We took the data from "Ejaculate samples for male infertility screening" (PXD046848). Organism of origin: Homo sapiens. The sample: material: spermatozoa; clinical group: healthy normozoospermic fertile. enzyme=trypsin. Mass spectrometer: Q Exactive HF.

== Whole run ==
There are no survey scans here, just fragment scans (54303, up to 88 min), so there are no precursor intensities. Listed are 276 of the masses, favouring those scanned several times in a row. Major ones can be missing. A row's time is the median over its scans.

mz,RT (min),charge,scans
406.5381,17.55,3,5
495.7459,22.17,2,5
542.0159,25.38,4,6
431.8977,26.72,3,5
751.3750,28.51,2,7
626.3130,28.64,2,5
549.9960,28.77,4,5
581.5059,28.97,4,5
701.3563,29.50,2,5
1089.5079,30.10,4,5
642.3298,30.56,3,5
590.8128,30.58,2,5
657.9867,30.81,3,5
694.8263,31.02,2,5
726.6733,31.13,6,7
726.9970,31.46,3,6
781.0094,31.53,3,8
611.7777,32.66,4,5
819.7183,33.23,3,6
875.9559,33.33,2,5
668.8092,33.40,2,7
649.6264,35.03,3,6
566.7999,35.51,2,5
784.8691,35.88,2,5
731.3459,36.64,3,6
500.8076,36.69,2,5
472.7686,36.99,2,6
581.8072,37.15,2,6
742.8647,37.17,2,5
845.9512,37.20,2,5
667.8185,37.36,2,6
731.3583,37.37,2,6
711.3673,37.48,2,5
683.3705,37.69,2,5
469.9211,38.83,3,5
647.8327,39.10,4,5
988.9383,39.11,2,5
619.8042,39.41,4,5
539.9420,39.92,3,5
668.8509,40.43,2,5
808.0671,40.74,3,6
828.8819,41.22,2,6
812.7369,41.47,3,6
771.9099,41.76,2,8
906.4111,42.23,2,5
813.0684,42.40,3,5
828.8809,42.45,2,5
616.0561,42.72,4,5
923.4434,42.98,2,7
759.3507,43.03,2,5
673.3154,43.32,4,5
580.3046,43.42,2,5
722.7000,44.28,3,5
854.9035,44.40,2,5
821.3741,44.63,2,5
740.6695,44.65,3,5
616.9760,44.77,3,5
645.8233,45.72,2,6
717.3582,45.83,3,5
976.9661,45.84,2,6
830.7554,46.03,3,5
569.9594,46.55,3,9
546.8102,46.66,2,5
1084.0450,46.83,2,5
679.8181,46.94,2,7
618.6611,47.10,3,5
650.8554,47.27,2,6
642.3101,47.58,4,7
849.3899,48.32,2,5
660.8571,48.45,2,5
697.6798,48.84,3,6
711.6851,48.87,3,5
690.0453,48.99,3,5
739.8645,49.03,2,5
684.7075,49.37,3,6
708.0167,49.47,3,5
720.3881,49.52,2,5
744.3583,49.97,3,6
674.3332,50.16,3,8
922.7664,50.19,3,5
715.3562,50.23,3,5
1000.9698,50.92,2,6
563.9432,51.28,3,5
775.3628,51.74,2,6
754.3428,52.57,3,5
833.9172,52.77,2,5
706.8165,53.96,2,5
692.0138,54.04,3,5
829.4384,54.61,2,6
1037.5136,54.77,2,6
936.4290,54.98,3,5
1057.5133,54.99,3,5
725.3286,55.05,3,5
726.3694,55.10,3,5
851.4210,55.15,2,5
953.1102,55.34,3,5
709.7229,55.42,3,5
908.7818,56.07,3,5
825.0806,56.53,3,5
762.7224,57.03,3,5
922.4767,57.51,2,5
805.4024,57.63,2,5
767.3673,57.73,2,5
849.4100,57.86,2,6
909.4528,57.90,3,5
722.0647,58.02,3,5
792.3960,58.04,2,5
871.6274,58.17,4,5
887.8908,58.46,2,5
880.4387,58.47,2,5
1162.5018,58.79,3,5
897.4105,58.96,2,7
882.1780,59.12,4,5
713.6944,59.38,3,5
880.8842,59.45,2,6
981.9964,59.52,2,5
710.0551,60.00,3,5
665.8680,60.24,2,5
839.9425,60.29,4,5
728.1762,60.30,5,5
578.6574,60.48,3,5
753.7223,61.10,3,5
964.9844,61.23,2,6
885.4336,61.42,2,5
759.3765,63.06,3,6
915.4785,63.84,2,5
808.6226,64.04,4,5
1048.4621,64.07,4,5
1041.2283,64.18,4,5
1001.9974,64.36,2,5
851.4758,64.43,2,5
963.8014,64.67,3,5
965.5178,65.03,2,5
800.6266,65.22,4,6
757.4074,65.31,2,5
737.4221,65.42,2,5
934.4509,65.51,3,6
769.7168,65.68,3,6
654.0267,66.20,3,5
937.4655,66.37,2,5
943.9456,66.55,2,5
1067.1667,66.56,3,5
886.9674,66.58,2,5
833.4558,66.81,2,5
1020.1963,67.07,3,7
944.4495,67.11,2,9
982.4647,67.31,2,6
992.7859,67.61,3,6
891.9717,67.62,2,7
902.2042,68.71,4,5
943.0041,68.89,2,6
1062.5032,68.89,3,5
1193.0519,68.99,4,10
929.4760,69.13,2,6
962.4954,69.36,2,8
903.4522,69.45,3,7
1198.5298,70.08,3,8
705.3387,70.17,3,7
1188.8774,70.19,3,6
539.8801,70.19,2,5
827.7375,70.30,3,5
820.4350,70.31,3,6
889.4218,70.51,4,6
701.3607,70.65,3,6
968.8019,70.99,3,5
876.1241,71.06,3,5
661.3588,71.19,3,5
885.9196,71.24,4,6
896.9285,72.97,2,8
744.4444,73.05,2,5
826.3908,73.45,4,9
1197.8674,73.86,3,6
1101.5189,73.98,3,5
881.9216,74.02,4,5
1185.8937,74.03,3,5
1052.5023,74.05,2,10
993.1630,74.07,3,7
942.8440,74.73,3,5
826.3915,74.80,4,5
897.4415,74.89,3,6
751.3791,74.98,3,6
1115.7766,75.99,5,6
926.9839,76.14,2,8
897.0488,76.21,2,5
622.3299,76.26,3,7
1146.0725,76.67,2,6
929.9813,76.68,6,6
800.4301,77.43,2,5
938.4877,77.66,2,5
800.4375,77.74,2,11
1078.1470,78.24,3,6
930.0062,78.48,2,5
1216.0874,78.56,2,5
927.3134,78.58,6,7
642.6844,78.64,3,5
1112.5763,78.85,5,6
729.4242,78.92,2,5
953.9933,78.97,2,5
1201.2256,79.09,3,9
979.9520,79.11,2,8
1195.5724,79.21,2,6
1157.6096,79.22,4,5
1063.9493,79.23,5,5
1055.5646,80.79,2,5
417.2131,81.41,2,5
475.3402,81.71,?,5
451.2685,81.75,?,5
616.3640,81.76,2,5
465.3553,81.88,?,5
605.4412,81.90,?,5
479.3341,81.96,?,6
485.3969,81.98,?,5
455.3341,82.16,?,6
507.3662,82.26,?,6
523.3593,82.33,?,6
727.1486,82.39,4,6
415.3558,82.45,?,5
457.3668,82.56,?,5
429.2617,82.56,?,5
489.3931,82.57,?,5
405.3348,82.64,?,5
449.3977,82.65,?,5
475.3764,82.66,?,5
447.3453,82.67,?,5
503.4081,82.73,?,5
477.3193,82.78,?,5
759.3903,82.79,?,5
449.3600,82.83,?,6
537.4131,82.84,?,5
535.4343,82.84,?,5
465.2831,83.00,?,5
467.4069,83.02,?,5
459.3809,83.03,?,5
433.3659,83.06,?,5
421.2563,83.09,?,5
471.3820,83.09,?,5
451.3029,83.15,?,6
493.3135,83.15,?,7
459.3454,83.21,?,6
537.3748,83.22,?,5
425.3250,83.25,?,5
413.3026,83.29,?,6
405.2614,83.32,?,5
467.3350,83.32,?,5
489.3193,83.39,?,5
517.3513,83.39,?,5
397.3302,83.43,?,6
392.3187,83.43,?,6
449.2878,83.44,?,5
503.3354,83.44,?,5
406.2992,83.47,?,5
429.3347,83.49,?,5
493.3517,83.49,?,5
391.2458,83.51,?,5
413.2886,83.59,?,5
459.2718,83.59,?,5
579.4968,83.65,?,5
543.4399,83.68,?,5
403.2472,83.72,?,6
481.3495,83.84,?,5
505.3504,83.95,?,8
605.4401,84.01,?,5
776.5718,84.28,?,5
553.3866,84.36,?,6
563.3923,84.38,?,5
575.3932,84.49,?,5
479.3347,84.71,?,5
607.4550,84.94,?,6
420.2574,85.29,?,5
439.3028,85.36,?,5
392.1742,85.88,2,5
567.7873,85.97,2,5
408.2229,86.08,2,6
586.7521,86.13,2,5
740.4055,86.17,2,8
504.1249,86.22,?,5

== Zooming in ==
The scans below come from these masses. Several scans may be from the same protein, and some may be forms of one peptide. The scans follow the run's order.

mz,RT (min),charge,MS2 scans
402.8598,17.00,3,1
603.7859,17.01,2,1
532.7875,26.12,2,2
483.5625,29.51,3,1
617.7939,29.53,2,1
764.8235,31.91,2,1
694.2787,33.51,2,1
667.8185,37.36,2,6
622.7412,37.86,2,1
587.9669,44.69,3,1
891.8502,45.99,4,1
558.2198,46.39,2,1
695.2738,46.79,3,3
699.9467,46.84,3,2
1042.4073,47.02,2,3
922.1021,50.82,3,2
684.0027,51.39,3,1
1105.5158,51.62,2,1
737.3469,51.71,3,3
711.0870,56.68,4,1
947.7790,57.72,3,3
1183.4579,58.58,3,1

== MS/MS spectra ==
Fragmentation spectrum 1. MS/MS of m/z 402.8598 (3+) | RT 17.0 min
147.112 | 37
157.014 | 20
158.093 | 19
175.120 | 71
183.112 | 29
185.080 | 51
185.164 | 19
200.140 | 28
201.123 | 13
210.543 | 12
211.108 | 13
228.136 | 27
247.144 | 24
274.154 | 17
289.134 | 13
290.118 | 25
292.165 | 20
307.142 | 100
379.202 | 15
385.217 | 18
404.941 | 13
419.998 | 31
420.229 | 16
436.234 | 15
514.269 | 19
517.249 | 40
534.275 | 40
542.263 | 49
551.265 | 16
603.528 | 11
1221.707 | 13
Matched peaks: 147.11 = y_1 +K; 307.14 = y_2 +C(+57.02); 420.23 = y_3 +I; 534.28 = y_4 +N; 292.17 = b_2 +KY; 379.20 = b_3 +S; 542.26 = b_4 +Y; 289.13 = y_2-H2O; 290.12 = y_2-NH3; 517.25 = y_4-NH3; 274.15 = b_2-H2O; 514.27 = a_4; 200.14 = internal-NI-CO; 228.14 = internal-NI
Suggested sequence: KYSYMNIC(+57.02)K
Est. probability: 99%

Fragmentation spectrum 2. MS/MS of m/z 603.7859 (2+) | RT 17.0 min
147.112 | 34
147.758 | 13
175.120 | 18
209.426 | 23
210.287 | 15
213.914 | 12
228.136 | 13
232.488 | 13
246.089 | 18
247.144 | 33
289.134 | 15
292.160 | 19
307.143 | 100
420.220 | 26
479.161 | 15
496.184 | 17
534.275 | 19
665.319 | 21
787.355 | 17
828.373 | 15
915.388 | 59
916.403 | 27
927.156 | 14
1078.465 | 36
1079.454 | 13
The same neutral mass as scan 1, at another charge and at about the same time. The peaks in common include scan 1's b_2, y_1, y_2, y_3 and y_4.
Matched peaks: 147.11 = y_1 +K; 307.14 = y_2 +C(+57.02); 420.22 = y_3 +I; 534.28 = y_4 +N; 665.32 = y_5 +M; 828.37 = y_6 +Y; 915.39 = y_7 +S; 1078.47 = y_8 +Y; 292.16 = b_2 +KY; 787.36 = b_6; 289.13 = y_2-H2O; 246.09 = internal-MN; 496.18 = internal-SYMN
Suggested sequence: KYSYMNIC(+57.02)K
Est. probability: 99%

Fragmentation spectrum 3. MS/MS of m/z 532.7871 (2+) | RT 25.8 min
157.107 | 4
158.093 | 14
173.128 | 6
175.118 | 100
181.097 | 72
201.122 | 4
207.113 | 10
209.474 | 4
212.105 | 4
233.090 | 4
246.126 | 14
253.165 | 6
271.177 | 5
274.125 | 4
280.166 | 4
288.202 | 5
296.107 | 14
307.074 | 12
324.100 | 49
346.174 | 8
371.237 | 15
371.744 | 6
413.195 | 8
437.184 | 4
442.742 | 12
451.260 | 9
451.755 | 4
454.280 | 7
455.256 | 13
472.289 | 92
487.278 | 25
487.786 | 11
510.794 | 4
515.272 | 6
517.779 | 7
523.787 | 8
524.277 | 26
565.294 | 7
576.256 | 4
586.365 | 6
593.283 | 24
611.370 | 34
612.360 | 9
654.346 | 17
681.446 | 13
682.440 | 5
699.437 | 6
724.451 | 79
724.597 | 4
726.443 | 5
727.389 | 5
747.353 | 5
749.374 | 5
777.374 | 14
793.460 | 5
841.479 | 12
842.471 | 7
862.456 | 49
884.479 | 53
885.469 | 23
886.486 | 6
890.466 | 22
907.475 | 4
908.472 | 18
Matched peaks: 175.12 = y_1 +R; 288.20 = y_2 +L; 472.29 = y_4 +PS; 371.24 = y_6++ +LR; 451.26 = y_7++ +C(+57.02); 324.10 = b_2 +YC(+57.02); 437.18 = b_3 +L; 593.28 = b_4 +R; 777.37 = b_6 +PS; 890.47 = b_7 +L; 157.11 = y_1-H2O; 158.09 = y_1-NH3; 271.18 = y_2-NH3; 454.28 = y_4-H2O; 455.26 = y_4-NH3; 611.37 = y_5-NH3; 724.45 = y_6-NH3; 884.48 = y_7-NH3; 442.74 = y_7-NH3++; 576.26 = b_4-NH3; 296.11 = a_2; 749.37 = a_6; 862.46 = a_7; 523.79 = precursor-H2O++; 524.28 = precursor-NH3++; 173.13 = internal-SL-CO; 201.12 = internal-SL
Suggested sequence: YC(+57.02)LRPSLR
Est. probability: 99%

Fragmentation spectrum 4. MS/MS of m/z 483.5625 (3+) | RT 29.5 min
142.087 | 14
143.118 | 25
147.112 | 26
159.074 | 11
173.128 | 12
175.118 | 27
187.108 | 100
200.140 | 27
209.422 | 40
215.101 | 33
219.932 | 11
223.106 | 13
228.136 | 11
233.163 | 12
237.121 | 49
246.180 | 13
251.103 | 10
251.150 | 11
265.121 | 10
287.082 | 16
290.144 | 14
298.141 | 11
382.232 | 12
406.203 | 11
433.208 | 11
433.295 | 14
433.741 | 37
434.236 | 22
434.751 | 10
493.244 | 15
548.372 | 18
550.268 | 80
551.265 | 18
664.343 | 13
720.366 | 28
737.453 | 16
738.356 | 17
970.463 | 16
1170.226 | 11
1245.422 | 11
Matched peaks: 147.11 = y_1 +K; 246.18 = y_2 +V; 493.24 = y_4 +SC(+57.02); 550.27 = y_5 +G; 720.37 = y_7 +GL; 970.46 = y_9 +SY; 215.10 = b_2 +DV; 433.21 = y_8-H2O++; 298.14 = b_3-H2O; 187.11 = a_2
Suggested sequence: DVTYSYGLGSC(+57.02)VK
Est. probability: 99%

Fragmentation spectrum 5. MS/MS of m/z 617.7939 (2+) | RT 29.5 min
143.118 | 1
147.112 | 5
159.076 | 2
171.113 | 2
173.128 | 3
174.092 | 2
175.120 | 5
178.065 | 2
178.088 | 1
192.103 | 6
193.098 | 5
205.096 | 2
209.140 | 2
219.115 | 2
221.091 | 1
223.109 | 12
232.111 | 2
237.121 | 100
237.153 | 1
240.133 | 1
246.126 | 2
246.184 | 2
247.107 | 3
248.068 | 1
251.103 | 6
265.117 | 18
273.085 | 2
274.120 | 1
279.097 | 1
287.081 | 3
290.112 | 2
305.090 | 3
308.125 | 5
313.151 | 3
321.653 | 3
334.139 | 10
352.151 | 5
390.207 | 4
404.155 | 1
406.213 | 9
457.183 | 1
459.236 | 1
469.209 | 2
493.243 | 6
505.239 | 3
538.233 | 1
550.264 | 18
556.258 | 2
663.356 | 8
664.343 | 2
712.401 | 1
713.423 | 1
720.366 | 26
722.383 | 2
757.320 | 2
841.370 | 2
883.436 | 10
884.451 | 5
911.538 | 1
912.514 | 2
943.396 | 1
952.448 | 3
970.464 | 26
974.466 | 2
Compared with scan 4, this peptide measures about 214.09 Da lighter. Shared peaks include scan 4's y_1, y_2, y_4, y_5, y_7 and y_9.
Matched peaks: 147.11 = y_1 +K; 246.18 = y_2 +V; 406.21 = y_3 +C(+57.02); 493.24 = y_4 +S; 550.26 = y_5 +G; 663.36 = y_6 +L; 720.37 = y_7 +G; 883.44 = y_8 +Y; 970.46 = y_9 +S; 265.12 = b_2 +TY; 352.15 = b_3 +S; 952.45 = y_9-H2O; 247.11 = b_2-H2O; 334.14 = b_3-H2O; 237.12 = a_2; 143.12 = internal-GL-CO; 171.11 = internal-GL; 193.10 = internal-YG-CO; 221.09 = internal-YG; 223.11 = internal-YS-CO; 248.07 = internal-SC(+57.02); 251.10 = internal-YS; 287.08 = internal-GSC(+57.02)-H2O; 290.11 = internal-SYG-H2O; 305.09 = internal-GSC(+57.02); 308.13 = internal-SYG
Suggested sequence: TYSYGLGSC(+57.02)VK
Est. probability: 99%

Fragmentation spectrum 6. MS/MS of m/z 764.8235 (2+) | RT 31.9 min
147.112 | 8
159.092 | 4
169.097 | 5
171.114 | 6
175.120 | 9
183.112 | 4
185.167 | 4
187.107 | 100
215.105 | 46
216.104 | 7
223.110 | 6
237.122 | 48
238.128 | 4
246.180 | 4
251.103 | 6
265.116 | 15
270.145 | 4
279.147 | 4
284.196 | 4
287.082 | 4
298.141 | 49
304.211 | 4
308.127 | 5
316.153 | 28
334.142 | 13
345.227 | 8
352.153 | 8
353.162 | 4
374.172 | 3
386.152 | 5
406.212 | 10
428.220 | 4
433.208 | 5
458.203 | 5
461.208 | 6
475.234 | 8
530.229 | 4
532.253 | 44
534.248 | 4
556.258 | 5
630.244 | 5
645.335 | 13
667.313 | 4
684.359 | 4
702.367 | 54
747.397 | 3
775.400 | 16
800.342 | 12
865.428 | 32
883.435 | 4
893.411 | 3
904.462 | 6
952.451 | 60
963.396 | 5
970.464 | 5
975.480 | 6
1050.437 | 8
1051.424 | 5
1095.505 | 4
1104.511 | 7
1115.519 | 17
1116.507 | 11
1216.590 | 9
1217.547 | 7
Relative to scan 4, the neutral mass is about 79.97 Da heavier. Recurring here: scan 4's b_2, y_1 and y_2. Moved by the same mass: scan 4's y_5 to 630.24, y_7 to 800.34, y_9 to 1050.44.
Matched peaks: 147.11 = y_1 +K; 246.18 = y_2 +V; 406.21 = y_3 +C(+57.02); 630.24 = y_5 +GS(+79.97); 800.34 = y_7 +GL; 963.40 = y_8 +Y; 1050.44 = y_9 +S; 215.11 = b_2 +DV; 316.15 = b_3 +T; 475.23 = y_4-H3PO4; 532.25 = y_5-H3PO4; 645.34 = y_6-H3PO4; 702.37 = y_7-H3PO4; 865.43 = y_8-H3PO4; 433.21 = y_8-H3PO4++; 952.45 = y_9-H3PO4; 1115.52 = y_10-H3PO4; 1216.59 = y_11-H3PO4; 298.14 = b_3-H2O; 461.21 = b_4-H2O; 187.11 = a_2; 171.11 = internal-GL; 223.11 = internal-YS-CO; 251.10 = internal-YS; 308.13 = internal-SYG; 334.14 = internal-TYS-H2O; 352.15 = internal-TYS
Suggested sequence: DVTYSYGLGS(+79.97)C(+57.02)VK
Est. probability: 99%

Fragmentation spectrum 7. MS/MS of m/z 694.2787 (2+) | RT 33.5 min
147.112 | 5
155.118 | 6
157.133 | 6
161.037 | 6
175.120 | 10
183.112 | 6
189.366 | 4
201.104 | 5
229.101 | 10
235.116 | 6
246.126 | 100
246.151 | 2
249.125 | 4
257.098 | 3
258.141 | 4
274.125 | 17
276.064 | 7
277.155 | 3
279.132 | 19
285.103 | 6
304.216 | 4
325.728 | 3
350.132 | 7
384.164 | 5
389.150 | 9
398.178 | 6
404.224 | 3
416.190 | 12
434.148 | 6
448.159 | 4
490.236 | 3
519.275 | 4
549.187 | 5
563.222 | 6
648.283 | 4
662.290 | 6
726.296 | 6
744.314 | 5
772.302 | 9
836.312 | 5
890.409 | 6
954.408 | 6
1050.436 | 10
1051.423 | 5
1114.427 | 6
Matched peaks: 279.13 = y_2 +PY; 416.19 = y_3 +H; 563.22 = y_4 +M(+15.99); 726.30 = y_5 +Y; 954.41 = y_7 +DL; 1114.43 = y_8 +C(+57.02); 274.13 = b_2 +C(+57.02)L; 434.15 = b_3 +C(+57.02); 549.19 = b_4 +D; 398.18 = y_3-H2O; 662.29 = y_5-CH4SO; 246.13 = a_2; 235.12 = internal-HP; 276.06 = internal-C(+57.02)D; 277.16 = internal-LY; 389.15 = internal-LC(+57.02)D; 448.16 = internal-YM(+15.99)H
Suggested sequence: C(+57.02)LC(+57.02)DLYM(+15.99)HPY
Est. probability: 99%

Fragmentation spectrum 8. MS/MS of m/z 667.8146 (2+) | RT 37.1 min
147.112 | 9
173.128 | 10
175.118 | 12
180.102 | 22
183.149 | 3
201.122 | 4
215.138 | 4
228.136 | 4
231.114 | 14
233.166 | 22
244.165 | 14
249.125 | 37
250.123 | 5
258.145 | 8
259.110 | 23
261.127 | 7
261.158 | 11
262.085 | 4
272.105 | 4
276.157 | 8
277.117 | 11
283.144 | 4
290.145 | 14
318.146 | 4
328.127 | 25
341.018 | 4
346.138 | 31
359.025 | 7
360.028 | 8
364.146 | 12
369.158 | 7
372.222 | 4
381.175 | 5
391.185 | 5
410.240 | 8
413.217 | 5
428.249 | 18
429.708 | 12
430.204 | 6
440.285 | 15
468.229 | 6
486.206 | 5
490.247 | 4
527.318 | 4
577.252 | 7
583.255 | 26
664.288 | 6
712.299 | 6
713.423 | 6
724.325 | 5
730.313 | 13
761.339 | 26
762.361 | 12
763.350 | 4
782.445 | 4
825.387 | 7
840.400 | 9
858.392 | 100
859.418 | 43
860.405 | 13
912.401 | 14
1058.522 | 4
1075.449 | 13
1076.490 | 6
Matched peaks: 147.11 = y_1 +K; 276.16 = y_2 +E; 391.19 = y_3 +D; 490.25 = y_4 +V; 664.29 = y_5 +C(+71.04); 761.34 = y_6 +P; 381.18 = y_6++; 858.39 = y_7 +P; 429.71 = y_7++; 1058.52 = y_9 +SL; 277.12 = b_2 +EF; 364.15 = b_3 +S; 258.15 = y_2-H2O; 840.40 = y_7-H2O; 259.11 = b_2-H2O; 346.14 = b_3-H2O; 249.13 = a_2; 173.13 = internal-SL-CO; 201.12 = internal-SL; 272.11 = internal-PC(+71.04); 369.16 = internal-PPC(+71.04); 583.26 = internal-PPC(+71.04)VD
Suggested sequence: EFSLPPC(+71.04)VDEK
Est. probability: 90%

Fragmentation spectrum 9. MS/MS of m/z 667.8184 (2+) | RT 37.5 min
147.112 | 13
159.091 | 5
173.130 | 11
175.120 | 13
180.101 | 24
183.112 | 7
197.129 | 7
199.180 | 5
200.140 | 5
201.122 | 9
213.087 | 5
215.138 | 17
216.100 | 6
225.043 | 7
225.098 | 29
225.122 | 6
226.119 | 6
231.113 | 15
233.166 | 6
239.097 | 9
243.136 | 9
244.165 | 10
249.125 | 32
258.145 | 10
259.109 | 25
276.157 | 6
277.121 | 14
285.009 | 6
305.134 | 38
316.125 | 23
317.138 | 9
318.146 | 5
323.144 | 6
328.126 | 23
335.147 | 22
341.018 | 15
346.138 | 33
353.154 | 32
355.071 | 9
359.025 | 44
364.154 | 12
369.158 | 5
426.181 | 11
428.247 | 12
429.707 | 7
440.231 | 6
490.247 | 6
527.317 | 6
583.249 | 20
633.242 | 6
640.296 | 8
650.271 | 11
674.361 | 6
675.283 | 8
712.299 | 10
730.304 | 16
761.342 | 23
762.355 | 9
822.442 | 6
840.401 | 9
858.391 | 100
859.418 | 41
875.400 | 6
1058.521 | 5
The same precursor as scan 8 and at about the same time. Shared peaks include that scan's b_3, y_1, y_2, y_4, y_6, y_7, y_7++ and y_9.
Matched peaks: 147.11 = y_1 +K; 276.16 = y_2 +E; 490.25 = y_4 +VD; 761.34 = y_6 +PC(+71.04); 858.39 = y_7 +P; 429.71 = y_7++; 1058.52 = y_9 +SL; 277.12 = b_2 +EF; 364.15 = b_3 +S; 258.15 = y_2-H2O; 840.40 = y_7-H2O; 259.11 = b_2-H2O; 346.14 = b_3-H2O; 249.13 = a_2; 369.16 = internal-PPC(+71.04); 712.30 = internal-PPC(+71.04)VDE
Suggested sequence: EFSLPPC(+71.04)VDEK
Est. probability: 70%
Other possibilities: another sequence or form (confidence 30%)

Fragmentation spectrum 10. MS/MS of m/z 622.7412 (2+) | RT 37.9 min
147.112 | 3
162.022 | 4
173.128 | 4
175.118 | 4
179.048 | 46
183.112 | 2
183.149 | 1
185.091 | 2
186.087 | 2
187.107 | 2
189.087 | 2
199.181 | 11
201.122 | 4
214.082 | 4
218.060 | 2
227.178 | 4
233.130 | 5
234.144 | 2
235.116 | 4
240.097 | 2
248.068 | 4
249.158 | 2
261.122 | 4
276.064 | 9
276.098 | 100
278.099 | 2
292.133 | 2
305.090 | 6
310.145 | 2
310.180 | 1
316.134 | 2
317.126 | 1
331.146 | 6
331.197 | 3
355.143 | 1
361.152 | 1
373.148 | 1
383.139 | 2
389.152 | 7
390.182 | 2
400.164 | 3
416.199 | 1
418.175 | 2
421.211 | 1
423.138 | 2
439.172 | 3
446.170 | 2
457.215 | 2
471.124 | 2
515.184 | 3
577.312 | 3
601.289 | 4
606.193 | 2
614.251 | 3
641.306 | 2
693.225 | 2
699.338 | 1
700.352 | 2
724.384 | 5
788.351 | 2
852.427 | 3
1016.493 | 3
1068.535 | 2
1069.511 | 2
Matched peaks: 179.05 = y_1 +C(+57.02); 276.10 = y_2 +P; 248.07 = b_2 +SC(+57.02); 305.09 = b_3 +G; 418.18 = b_4 +L; 693.23 = b_6 +C(+57.02)D; 400.16 = b_4-H2O; 390.18 = a_4; 218.06 = internal-C(+57.02)G; 233.13 = internal-YP-CO; 261.12 = internal-YP; 276.06 = internal-C(+57.02)D; 446.17 = internal-GLC(+57.02)D
Suggested sequence: SC(+57.02)GLC(+57.02)DLYPC(+57.02)
Est. probability: 99%

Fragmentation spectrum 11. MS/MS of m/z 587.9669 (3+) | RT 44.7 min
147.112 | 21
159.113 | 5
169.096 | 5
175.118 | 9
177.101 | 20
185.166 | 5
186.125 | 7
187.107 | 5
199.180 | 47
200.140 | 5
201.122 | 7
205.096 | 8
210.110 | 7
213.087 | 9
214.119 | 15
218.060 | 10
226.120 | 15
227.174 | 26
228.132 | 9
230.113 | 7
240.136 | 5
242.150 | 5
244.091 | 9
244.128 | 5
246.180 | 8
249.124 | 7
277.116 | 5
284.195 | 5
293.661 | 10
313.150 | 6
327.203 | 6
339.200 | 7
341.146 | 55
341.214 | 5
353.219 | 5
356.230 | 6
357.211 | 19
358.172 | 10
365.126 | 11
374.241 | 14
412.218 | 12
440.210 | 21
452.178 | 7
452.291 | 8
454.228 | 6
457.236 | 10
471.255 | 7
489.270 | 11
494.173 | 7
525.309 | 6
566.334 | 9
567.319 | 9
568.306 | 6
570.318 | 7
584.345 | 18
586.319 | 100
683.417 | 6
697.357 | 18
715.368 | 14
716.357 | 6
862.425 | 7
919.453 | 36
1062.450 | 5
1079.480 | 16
Matched peaks: 147.11 = y_1 +K; 246.18 = y_2 +V; 374.24 = y_3 +Q; 489.27 = y_4 +D; 586.32 = y_5 +P; 293.66 = y_5++; 715.37 = y_6 +E; 862.43 = y_7 +F; 919.45 = y_8 +G; 1079.48 = y_9 +C(+57.02); 227.17 = b_2 +IL; 284.20 = b_3 +G; 584.35 = b_6 +SVN; 683.42 = b_7 +V; 356.23 = y_3-H2O; 357.21 = y_3-NH3; 471.26 = y_4-H2O; 568.31 = y_5-H2O; 697.36 = y_6-H2O; 1062.45 = y_9-NH3; 353.22 = b_4-H2O; 452.29 = b_5-H2O; 566.33 = b_6-H2O; 567.32 = b_6-NH3; 199.18 = a_2; 159.11 = internal-SV-CO; 169.10 = internal-SV-H2O; 177.10 = internal-GF-CO; 186.13 = internal-VN-CO; 187.11 = internal-SV; 200.14 = internal-QV-CO; 205.10 = internal-GF; 213.09 = internal-PD; 214.12 = internal-VN; 218.06 = internal-C(+57.02)G; 226.12 = internal-GSV-H2O; 228.13 = internal-QV; 244.09 = internal-DQ; 244.13 = internal-GSV; 249.12 = internal-FE-CO; 277.12 = internal-FE; 341.15 = internal-PDQ; 358.17 = internal-GSVN; 365.13 = internal-C(+57.02)GF; 440.21 = internal-PDQV; 494.17 = internal-C(+57.02)GFE
Suggested sequence: ILGSVNVC(+57.02)GFEPDQVK
Est. probability: 99%

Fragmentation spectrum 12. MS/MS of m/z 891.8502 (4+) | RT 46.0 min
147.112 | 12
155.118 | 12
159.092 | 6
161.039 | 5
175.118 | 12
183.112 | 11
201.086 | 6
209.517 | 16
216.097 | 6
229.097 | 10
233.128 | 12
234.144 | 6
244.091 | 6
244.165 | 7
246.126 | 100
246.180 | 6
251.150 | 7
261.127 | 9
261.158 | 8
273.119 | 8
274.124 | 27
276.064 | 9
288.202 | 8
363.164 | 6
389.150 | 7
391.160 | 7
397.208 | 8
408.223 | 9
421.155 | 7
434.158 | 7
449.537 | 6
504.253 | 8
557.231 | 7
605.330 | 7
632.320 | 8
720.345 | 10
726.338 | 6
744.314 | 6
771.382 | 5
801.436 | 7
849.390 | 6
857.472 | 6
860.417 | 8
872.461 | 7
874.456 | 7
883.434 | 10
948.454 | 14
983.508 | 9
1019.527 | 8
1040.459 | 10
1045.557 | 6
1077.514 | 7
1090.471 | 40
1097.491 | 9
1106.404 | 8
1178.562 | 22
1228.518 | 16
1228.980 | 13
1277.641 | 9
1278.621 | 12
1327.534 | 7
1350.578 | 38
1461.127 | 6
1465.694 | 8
Matched peaks: 147.11 = y_1 +K; 234.14 = y_2 +S; 397.21 = y_3 +Y; 557.23 = y_4 +C(+57.02); 1090.47 = y_8; 1350.58 = y_10 +PY; 744.31 = y_11++ +H; 274.12 = b_2 +C(+57.02)L; 434.16 = b_3 +C(+57.02); 849.39 = y_13-H2O++; 1228.98 = b_18-H2O++; 246.13 = a_2; 389.15 = internal-LC(+57.02)D; 421.16 = internal-PYC(+57.02)
Suggested sequence: C(+57.02)LC(+57.02)DLYM(+15.99)HPYC(+57.02)C(+57.02)C(+57.02)DLHPYPYC(+57.02)LC(+57.02)YSK
Est. probability: 90%

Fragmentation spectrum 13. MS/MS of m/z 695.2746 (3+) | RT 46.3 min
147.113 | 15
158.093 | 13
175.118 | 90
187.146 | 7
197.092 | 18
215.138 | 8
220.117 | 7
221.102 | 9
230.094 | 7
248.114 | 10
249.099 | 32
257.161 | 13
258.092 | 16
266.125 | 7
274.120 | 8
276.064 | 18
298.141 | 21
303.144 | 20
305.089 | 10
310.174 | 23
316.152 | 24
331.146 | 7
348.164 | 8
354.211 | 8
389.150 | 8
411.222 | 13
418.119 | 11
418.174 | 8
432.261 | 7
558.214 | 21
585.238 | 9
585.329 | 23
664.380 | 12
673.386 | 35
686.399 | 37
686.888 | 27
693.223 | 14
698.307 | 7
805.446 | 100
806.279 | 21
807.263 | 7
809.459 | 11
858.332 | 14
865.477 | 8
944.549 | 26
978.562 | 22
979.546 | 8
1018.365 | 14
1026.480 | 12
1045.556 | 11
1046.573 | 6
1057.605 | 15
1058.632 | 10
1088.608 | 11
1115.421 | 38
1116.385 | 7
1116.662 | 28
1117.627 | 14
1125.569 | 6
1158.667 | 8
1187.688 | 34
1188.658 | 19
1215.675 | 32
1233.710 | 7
Relative to scan 10, this peptide measures about 839.33 Da heavier. Recurring here: that scan's b_3, b_4 and b_6. Moved by the same mass: scan 10's y_1 to 1018.37 (y_7 here), y_2 to 1115.42 (y_8 here).
Matched peaks: 147.11 = y_1 +K; 310.17 = y_2 +Y; 585.24 = y_4 +C(+57.02)D; 698.31 = y_5 +L; 858.33 = y_6 +C(+57.02); 1018.37 = y_7 +C(+57.02); 1115.42 = y_8 +P; 558.21 = y_8++; 305.09 = b_3 +SC(+57.02)G; 418.17 = b_4 +L; 693.22 = b_6 +C(+57.02)D
Suggested sequence: SC(+57.02)GLC(+57.02)DLYPC(+57.02)C(+57.02)LC(+57.02)DYK
Est. probability: 99%

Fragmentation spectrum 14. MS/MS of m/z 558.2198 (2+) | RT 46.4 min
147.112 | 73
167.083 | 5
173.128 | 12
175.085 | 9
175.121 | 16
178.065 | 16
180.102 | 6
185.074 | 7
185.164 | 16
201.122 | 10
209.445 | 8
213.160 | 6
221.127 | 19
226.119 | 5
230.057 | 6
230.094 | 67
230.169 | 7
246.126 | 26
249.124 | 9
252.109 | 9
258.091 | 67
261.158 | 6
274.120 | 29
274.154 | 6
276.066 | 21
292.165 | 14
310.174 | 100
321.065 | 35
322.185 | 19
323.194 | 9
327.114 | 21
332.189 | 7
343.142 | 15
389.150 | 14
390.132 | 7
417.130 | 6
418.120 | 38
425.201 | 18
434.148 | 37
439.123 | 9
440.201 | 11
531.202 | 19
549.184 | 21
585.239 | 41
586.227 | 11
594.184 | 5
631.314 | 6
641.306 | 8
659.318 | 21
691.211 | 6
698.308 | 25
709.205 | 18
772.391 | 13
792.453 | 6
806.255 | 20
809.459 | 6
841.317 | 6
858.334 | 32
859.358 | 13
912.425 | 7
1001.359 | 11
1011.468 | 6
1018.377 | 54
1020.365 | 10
Against scan 13, the neutral mass is about 968.38 Da lighter. Recurring here: that scan's y_1, y_2, y_4, y_5, y_6 and y_7.
Matched peaks: 147.11 = y_1 +K; 310.17 = y_2 +Y; 425.20 = y_3 +D; 585.24 = y_4 +C(+57.02); 698.31 = y_5 +L; 858.33 = y_6 +C(+57.02); 1018.38 = y_7 +C(+57.02); 258.09 = b_2 +PC(+57.02); 418.12 = b_3 +C(+57.02); 531.20 = b_4 +L; 806.26 = b_6 +C(+57.02)D; 292.17 = y_2-H2O; 841.32 = y_6-NH3; 1001.36 = y_7-NH3; 230.09 = a_2; 390.13 = a_3; 246.13 = internal-C(+57.02)L-CO; 274.12 = internal-C(+57.02)L; 321.07 = internal-C(+57.02)C(+57.02); 389.15 = internal-LC(+57.02)D; 434.15 = internal-C(+57.02)C(+57.02)L; 439.12 = internal-C(+57.02)DY; 594.18 = internal-C(+57.02)C(+57.02)LC(+57.02)
Suggested sequence: PC(+57.02)C(+57.02)LC(+57.02)DYK
Est. probability: 99%

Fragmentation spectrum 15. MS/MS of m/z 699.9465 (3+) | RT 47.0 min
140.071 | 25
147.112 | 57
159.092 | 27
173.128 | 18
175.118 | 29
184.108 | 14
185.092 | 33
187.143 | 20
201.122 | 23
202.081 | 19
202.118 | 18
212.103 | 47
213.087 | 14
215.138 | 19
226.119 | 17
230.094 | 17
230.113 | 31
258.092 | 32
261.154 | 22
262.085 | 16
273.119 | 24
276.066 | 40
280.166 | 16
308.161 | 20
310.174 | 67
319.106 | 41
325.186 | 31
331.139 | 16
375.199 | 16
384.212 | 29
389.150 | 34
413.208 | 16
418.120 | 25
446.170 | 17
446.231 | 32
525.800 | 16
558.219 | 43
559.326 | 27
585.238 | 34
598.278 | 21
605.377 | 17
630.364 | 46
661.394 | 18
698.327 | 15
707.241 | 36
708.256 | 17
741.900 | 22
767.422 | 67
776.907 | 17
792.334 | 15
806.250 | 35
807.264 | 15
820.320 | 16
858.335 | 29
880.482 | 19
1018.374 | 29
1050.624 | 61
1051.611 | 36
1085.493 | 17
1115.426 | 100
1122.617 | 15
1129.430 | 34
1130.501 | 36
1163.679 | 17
Compared with scan 13, the neutral mass is about 14.02 Da heavier. The peaks in common include scan 13's y_1, y_2, y_4, y_6, y_7, y_8 and y_8++. Moved by the same mass: scan 13's b_3 to 319.11, b_6 to 707.24.
Matched peaks: 147.11 = y_1 +K; 310.17 = y_2 +Y; 585.24 = y_4 +C(+57.02)D; 698.33 = y_5 +L; 858.34 = y_6 +C(+57.02); 1018.37 = y_7 +C(+57.02); 1115.43 = y_8 +P; 558.22 = y_8++; 262.09 = b_2 +SC(+71.04); 319.11 = b_3 +G; 707.24 = b_6 +LC(+57.02)D; 820.32 = b_7 +L; 792.33 = a_7; 331.14 = internal-GLC(+57.02); 389.15 = internal-LC(+57.02)D; 418.12 = internal-PC(+57.02)C(+57.02); 446.17 = internal-GLC(+57.02)D
Suggested sequence: SC(+71.04)GLC(+57.02)DLYPC(+57.02)C(+57.02)LC(+57.02)DYK
Est. probability: 75%
Other possibilities: another sequence or form (confidence 25%)

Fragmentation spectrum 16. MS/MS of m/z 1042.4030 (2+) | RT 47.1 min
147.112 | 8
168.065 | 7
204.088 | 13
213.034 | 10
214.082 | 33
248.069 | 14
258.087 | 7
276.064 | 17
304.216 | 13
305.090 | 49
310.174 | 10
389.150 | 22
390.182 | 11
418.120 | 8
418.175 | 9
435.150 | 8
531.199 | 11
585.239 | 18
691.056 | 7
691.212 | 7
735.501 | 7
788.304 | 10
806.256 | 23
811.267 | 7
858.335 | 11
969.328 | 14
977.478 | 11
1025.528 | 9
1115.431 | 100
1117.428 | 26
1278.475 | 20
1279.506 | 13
The same neutral mass as scan 13, in a different charge state. Recurring here: that scan's b_3, b_4, y_1, y_2, y_4, y_6 and y_8.
Matched peaks: 147.11 = y_1 +K; 310.17 = y_2 +Y; 585.24 = y_4 +C(+57.02)D; 858.34 = y_6 +C(+57.02)L; 1115.43 = y_8 +PC(+57.02); 1278.48 = y_9 +Y; 248.07 = b_2 +SC(+57.02); 305.09 = b_3 +G; 418.18 = b_4 +L; 788.30 = b_7-H2O; 390.18 = a_4; 258.09 = internal-PC(+57.02); 276.06 = internal-C(+57.02)D; 389.15 = internal-LC(+57.02)D; 418.12 = internal-PC(+57.02)C(+57.02); 531.20 = internal-PC(+57.02)C(+57.02)L; 806.26 = internal-PC(+57.02)C(+57.02)LC(+57.02)D
Suggested sequence: SC(+57.02)GLC(+57.02)DLYPC(+57.02)C(+57.02)LC(+57.02)DYK
Est. probability: 99%

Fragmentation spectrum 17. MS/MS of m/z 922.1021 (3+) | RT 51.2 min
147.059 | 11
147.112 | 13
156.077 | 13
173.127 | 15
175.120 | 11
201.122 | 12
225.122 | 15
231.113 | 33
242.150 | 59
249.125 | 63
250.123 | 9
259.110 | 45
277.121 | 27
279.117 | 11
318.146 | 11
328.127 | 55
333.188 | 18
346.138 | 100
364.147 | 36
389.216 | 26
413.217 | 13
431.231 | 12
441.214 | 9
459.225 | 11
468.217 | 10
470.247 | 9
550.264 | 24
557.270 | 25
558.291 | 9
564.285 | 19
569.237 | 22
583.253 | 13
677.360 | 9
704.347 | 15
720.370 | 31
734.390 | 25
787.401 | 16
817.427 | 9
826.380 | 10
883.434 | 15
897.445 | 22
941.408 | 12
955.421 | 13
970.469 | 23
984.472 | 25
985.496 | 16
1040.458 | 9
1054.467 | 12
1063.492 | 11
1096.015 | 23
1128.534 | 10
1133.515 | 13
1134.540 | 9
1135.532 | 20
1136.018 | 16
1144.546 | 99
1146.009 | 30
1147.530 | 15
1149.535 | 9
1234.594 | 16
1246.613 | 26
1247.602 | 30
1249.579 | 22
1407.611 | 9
Matched peaks: nothing assigned
Suggested sequence: not identified

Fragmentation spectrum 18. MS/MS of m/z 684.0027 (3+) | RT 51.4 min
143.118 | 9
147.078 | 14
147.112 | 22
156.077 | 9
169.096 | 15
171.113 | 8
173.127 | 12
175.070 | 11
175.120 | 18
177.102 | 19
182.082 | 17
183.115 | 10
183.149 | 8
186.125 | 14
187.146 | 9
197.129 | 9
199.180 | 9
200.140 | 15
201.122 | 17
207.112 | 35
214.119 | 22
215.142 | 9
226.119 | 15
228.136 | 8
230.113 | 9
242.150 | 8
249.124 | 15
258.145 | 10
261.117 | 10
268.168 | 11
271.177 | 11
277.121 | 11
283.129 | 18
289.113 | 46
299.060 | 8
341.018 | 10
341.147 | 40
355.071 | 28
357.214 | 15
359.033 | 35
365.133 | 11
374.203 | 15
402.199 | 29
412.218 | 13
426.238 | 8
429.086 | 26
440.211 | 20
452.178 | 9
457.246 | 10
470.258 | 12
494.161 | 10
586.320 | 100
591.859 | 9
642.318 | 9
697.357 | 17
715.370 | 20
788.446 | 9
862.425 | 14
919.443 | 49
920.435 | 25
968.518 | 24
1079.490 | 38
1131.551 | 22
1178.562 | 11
Against scan 11, the neutral mass is about 288.11 Da heavier. Recurring here: that scan's y_1, y_5, y_6, y_7, y_8 and y_9.
Matched peaks: 147.11 = y_1 +K; 586.32 = y_5; 715.37 = y_6 +E; 862.43 = y_7 +F; 919.44 = y_8 +G; 1079.49 = y_9 +C(+57.02); 1178.56 = y_10 +V; 175.07 = b_2 +SS; 289.11 = b_3 +N; 402.20 = b_4 +I; 1131.55 = b_11; 357.21 = y_3-NH3; 697.36 = y_6-H2O; 642.32 = b_7-NH3; 147.08 = a_2; 261.12 = a_3; 374.20 = a_4; 258.15 = internal-LGS; 341.15 = internal-PDQ; 440.21 = internal-PDQV
Suggested sequence: SSNILGSVNVC(+57.02)GFEPDQVK
Est. probability: 99%

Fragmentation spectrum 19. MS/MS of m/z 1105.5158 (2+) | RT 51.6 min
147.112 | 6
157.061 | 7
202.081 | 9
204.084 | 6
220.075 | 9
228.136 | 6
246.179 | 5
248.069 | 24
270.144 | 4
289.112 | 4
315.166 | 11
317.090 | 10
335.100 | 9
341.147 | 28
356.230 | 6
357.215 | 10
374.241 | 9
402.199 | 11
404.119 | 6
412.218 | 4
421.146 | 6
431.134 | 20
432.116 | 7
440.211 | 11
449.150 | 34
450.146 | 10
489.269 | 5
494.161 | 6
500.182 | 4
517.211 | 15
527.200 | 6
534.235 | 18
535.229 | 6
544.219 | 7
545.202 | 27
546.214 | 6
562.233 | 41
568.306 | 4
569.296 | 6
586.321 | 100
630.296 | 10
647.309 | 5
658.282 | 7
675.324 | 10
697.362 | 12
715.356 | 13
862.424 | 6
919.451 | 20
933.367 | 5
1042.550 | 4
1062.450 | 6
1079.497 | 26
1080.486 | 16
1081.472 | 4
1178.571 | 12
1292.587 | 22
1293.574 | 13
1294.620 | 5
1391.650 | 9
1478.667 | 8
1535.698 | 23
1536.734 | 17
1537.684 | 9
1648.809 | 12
Against scan 18, the neutral mass is about 160.03 Da heavier. Recurring here: that scan's y_1, y_5, y_6, y_7, y_8, y_9 and y_10. Shifted by that mass: that scan's b_2 to 335.10 (b_3 here), b_3 to 449.15 (b_4 here), b_4 to 562.23 (b_5 here).
Matched peaks: 147.11 = y_1 +K; 246.18 = y_2 +V; 374.24 = y_3 +Q; 489.27 = y_4 +D; 586.32 = y_5 +P; 715.36 = y_6 +E; 862.42 = y_7 +F; 919.45 = y_8 +G; 1079.50 = y_9 +C(+57.02); 1178.57 = y_10 +V; 1292.59 = y_11 +N; 1391.65 = y_12 +V; 1478.67 = y_13 +S; 1535.70 = y_14 +G; 1648.81 = y_15 +L; 248.07 = b_2 +C(+57.02)S; 335.10 = b_3 +S; 449.15 = b_4 +N; 562.23 = b_5 +I; 675.32 = b_6 +L; 356.23 = y_3-H2O; 357.22 = y_3-NH3; 568.31 = y_5-H2O; 569.30 = y_5-NH3; 697.36 = y_6-H2O; 1062.45 = y_9-NH3; 317.09 = b_3-H2O; 431.13 = b_4-H2O; 432.12 = b_4-NH3; 544.22 = b_5-H2O; 545.20 = b_5-NH3; 658.28 = b_6-NH3; 220.08 = a_2; 534.24 = a_5; 202.08 = internal-SN; 228.14 = internal-NI; 289.11 = internal-SSN; 315.17 = internal-SNI; 341.15 = internal-PDQ; 402.20 = internal-SSNI; 440.21 = internal-PDQV
Suggested sequence: C(+57.02)SSNILGSVNVC(+57.02)GFEPDQVK
Est. probability: 99%

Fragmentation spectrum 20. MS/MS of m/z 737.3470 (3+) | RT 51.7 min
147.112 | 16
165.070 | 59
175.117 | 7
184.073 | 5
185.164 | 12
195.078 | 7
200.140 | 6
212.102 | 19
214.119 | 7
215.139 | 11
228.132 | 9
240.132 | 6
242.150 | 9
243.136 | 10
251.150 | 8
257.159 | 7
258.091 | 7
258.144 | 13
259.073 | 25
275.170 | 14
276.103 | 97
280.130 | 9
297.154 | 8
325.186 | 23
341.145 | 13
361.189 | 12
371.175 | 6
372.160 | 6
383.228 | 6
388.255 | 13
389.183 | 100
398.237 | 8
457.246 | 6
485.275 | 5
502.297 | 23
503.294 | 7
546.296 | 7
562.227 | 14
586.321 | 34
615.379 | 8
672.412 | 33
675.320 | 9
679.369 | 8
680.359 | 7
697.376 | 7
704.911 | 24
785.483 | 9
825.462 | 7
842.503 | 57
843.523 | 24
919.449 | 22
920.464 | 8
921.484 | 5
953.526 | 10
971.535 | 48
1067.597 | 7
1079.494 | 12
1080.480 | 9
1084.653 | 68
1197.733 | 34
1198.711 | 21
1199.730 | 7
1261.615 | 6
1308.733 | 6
Same neutral mass as scan 19, at another charge and at about the same time. The peaks in common include that scan's b_5, b_6, y_1, y_5, y_8 and y_9.
Matched peaks: 147.11 = y_1 +K; 586.32 = y_5; 919.45 = y_8 +GFE; 1079.49 = y_9 +C(+57.02); 562.23 = b_5; 675.32 = b_6 +L
Suggested sequence: C(+57.02)SSNILGSVNVC(+57.02)GFEPDQVK
Est. probability: 70%
Other possibilities: C(+57.02)SSNILGSVNVC(+57.02)GFEPDVQK (confidence 10%); another sequence or form (confidence 20%)

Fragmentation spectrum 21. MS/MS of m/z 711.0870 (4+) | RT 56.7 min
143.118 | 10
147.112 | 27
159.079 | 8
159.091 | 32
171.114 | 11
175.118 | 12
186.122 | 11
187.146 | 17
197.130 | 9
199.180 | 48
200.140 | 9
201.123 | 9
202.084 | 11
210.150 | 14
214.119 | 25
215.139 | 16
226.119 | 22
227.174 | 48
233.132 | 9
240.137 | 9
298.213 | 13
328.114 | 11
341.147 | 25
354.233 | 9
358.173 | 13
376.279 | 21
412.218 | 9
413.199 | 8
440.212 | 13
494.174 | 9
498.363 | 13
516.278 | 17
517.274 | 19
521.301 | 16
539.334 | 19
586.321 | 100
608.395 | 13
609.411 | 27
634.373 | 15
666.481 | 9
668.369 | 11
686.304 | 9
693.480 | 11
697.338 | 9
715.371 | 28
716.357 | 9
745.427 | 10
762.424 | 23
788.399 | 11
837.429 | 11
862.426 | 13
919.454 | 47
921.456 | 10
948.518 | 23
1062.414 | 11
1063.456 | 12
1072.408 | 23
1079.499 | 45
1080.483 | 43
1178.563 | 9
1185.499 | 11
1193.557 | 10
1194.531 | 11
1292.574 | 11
Relative to scan 19, the neutral mass is about 631.30 Da heavier. The peaks in common include scan 19's y_1, y_5, y_6, y_7, y_8, y_9, y_10 and y_11.
Matched peaks: 147.11 = y_1 +K; 586.32 = y_5; 715.37 = y_6 +E; 862.43 = y_7 +F; 919.45 = y_8 +G; 1079.50 = y_9 +C(+57.02); 1178.56 = y_10 +V; 1292.57 = y_11 +N; 227.17 = b_2 +IL; 298.21 = b_3 +A; 697.34 = y_6-H2O; 1062.41 = b_10-H2O; 199.18 = a_2; 341.15 = internal-PDQ; 358.17 = internal-GSVN; 440.21 = internal-PDQV; 494.17 = internal-C(+57.02)GFE
Suggested sequence: ILASSC(+57.02)C(+57.02)SSNILGSVNVC(+57.02)GFEPDQVK
Est. probability: 90%

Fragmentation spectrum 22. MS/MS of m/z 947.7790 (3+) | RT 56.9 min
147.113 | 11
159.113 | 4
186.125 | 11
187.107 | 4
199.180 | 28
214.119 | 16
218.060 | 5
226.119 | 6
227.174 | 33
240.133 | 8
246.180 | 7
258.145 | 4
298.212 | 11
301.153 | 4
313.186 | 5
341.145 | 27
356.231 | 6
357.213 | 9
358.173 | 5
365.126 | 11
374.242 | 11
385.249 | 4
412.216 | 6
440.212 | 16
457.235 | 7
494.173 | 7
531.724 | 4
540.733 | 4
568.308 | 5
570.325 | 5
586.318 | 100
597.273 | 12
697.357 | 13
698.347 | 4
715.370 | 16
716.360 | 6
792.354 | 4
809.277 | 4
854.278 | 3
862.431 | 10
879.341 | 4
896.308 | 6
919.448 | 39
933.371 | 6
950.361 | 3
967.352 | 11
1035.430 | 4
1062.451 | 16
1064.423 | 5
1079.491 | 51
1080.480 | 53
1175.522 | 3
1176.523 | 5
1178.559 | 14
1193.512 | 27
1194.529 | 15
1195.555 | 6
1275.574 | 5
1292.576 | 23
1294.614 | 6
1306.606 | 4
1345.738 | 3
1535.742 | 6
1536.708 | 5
Same neutral mass as scan 21, in a different charge state and at about the same time. Recurring here: that scan's y_1, y_5, y_6, y_7, y_8, y_9, y_10 and y_11.
Matched peaks: 147.11 = y_1 +K; 246.18 = y_2 +V; 374.24 = y_3 +Q; 586.32 = y_5 +PD; 715.37 = y_6 +E; 862.43 = y_7 +F; 919.45 = y_8 +G; 1079.49 = y_9 +C(+57.02); 1178.56 = y_10 +V; 1292.58 = y_11 +N; 1535.74 = y_14 +GSV; 227.17 = b_2 +IL; 298.21 = b_3 +A; 385.25 = b_4 +S; 1193.51 = b_11; 1306.61 = b_12 +L; 356.23 = y_3-H2O; 357.21 = y_3-NH3; 568.31 = y_5-H2O; 697.36 = y_6-H2O; 698.35 = y_6-NH3; 531.72 = y_9-NH3++; 1275.57 = y_11-NH3; 1062.45 = b_10-H2O; 1175.52 = b_11-H2O; 1176.52 = b_11-NH3; 199.18 = a_2; 159.11 = internal-SV-CO; 186.13 = internal-VN-CO; 187.11 = internal-SV; 214.12 = internal-VN; 218.06 = internal-C(+57.02)G; 240.13 = internal-LGS-H2O; 258.15 = internal-LGS; 313.19 = internal-VNV; 341.15 = internal-PDQ; 358.17 = internal-GSVN; 365.13 = internal-C(+57.02)GF; 440.21 = internal-PDQV; 494.17 = internal-C(+57.02)GFE
Suggested sequence: ILASSC(+57.02)C(+57.02)SSNILGSVNVC(+57.02)GFEPDQVK
Est. probability: 99%

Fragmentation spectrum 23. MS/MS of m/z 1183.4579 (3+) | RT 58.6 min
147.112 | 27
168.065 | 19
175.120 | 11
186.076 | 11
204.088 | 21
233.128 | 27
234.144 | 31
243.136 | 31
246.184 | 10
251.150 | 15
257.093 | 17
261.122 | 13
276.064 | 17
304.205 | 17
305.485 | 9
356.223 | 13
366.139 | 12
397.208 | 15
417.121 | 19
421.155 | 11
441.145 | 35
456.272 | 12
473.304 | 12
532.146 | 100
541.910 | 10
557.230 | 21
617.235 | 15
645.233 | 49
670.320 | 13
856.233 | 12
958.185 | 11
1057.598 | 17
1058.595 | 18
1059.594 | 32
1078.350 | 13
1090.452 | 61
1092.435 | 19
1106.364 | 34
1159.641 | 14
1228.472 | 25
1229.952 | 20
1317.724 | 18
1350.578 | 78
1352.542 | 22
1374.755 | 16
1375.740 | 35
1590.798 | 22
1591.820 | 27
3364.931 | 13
Compared with scan 12, this peptide measures about 16.02 Da lighter. The peaks in common include scan 12's y_1, y_2, y_3, y_4, y_8 and y_10.
Matched peaks: 147.11 = y_1 +K; 234.14 = y_2 +S; 397.21 = y_3 +Y; 557.23 = y_4 +C(+57.02); 670.32 = y_5 +L; 1090.45 = y_8 +PYC(+57.02); 1350.58 = y_10 +PY; 1228.47 = y_18++; 1229.95 = b_18++; 856.23 = internal-PYC(+57.02)C(+57.02)C(+57.02)D
Suggested sequence: C(+57.02)LC(+57.02)DLYMHPYC(+57.02)C(+57.02)C(+57.02)DLHPYPYC(+57.02)LC(+57.02)YSK
Est. probability: 90%

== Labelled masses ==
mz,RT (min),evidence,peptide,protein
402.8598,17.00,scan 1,KYSYMNIC(+57.02)K,ODF1
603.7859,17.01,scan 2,KYSYMNIC(+57.02)K,ODF1
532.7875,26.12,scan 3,YC(+57.02)LRPSLR,ODF1
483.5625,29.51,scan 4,DVTYSYGLGSC(+57.02)VK,ODF1
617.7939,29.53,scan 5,TYSYGLGSC(+57.02)VK,ODF1
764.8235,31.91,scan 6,DVTYSYGLGS(+79.97)C(+57.02)VK,ODF1
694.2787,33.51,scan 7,C(+57.02)LC(+57.02)DLYM(+15.99)HPY,ODF1
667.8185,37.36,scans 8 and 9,EFSLPPC(+71.04)VDEK,ODF1
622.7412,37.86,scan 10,SC(+57.02)GLC(+57.02)DLYPC(+57.02),ODF1
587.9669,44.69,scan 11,ILGSVNVC(+57.02)GFEPDQVK,ODF1
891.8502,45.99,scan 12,C(+57.02)LC(+57.02)DLYM(+15.99)HPYC(+57.02)C(+57.02)C(+57.02)DLHPYPYC(+57.02)LC(+57.02)YSK,ODF1
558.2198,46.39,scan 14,PC(+57.02)C(+57.02)LC(+57.02)DYK,ODF1
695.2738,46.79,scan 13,SC(+57.02)GLC(+57.02)DLYPC(+57.02)C(+57.02)LC(+57.02)DYK,ODF1
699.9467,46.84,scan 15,SC(+71.04)GLC(+57.02)DLYPC(+57.02)C(+57.02)LC(+57.02)DYK (uncertain),"ODF1, if the peptide is right"
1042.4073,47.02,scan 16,SC(+57.02)GLC(+57.02)DLYPC(+57.02)C(+57.02)LC(+57.02)DYK,ODF1
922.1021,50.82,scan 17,no label,-
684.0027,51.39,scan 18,SSNILGSVNVC(+57.02)GFEPDQVK,ODF1
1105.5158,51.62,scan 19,C(+57.02)SSNILGSVNVC(+57.02)GFEPDQVK,ODF1
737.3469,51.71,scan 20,C(+57.02)SSNILGSVNVC(+57.02)GFEPDQVK (uncertain),"ODF1, if the peptide is right"
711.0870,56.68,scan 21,ILASSC(+57.02)C(+57.02)SSNILGSVNVC(+57.02)GFEPDQVK,ODF1
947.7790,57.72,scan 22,ILASSC(+57.02)C(+57.02)SSNILGSVNVC(+57.02)GFEPDQVK,ODF1
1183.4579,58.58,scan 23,C(+57.02)LC(+57.02)DLYMHPYC(+57.02)C(+57.02)C(+57.02)DLHPYPYC(+57.02)LC(+57.02)YSK,ODF1

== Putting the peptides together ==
- Scans 1, 2, 3, 4, 5, 6, 7, 8, 10, 11, 12, 13, 14, 16, 18, 19, 21, 22 and 23: 14 peptides of Outer dense fiber protein 1 (ODF1, Q14990). These scans cover residues 35-60, 64-79, 81-88, 115-140 and 165-197 of its 250 residues. Scans 9, 15 and 20 may belong here too.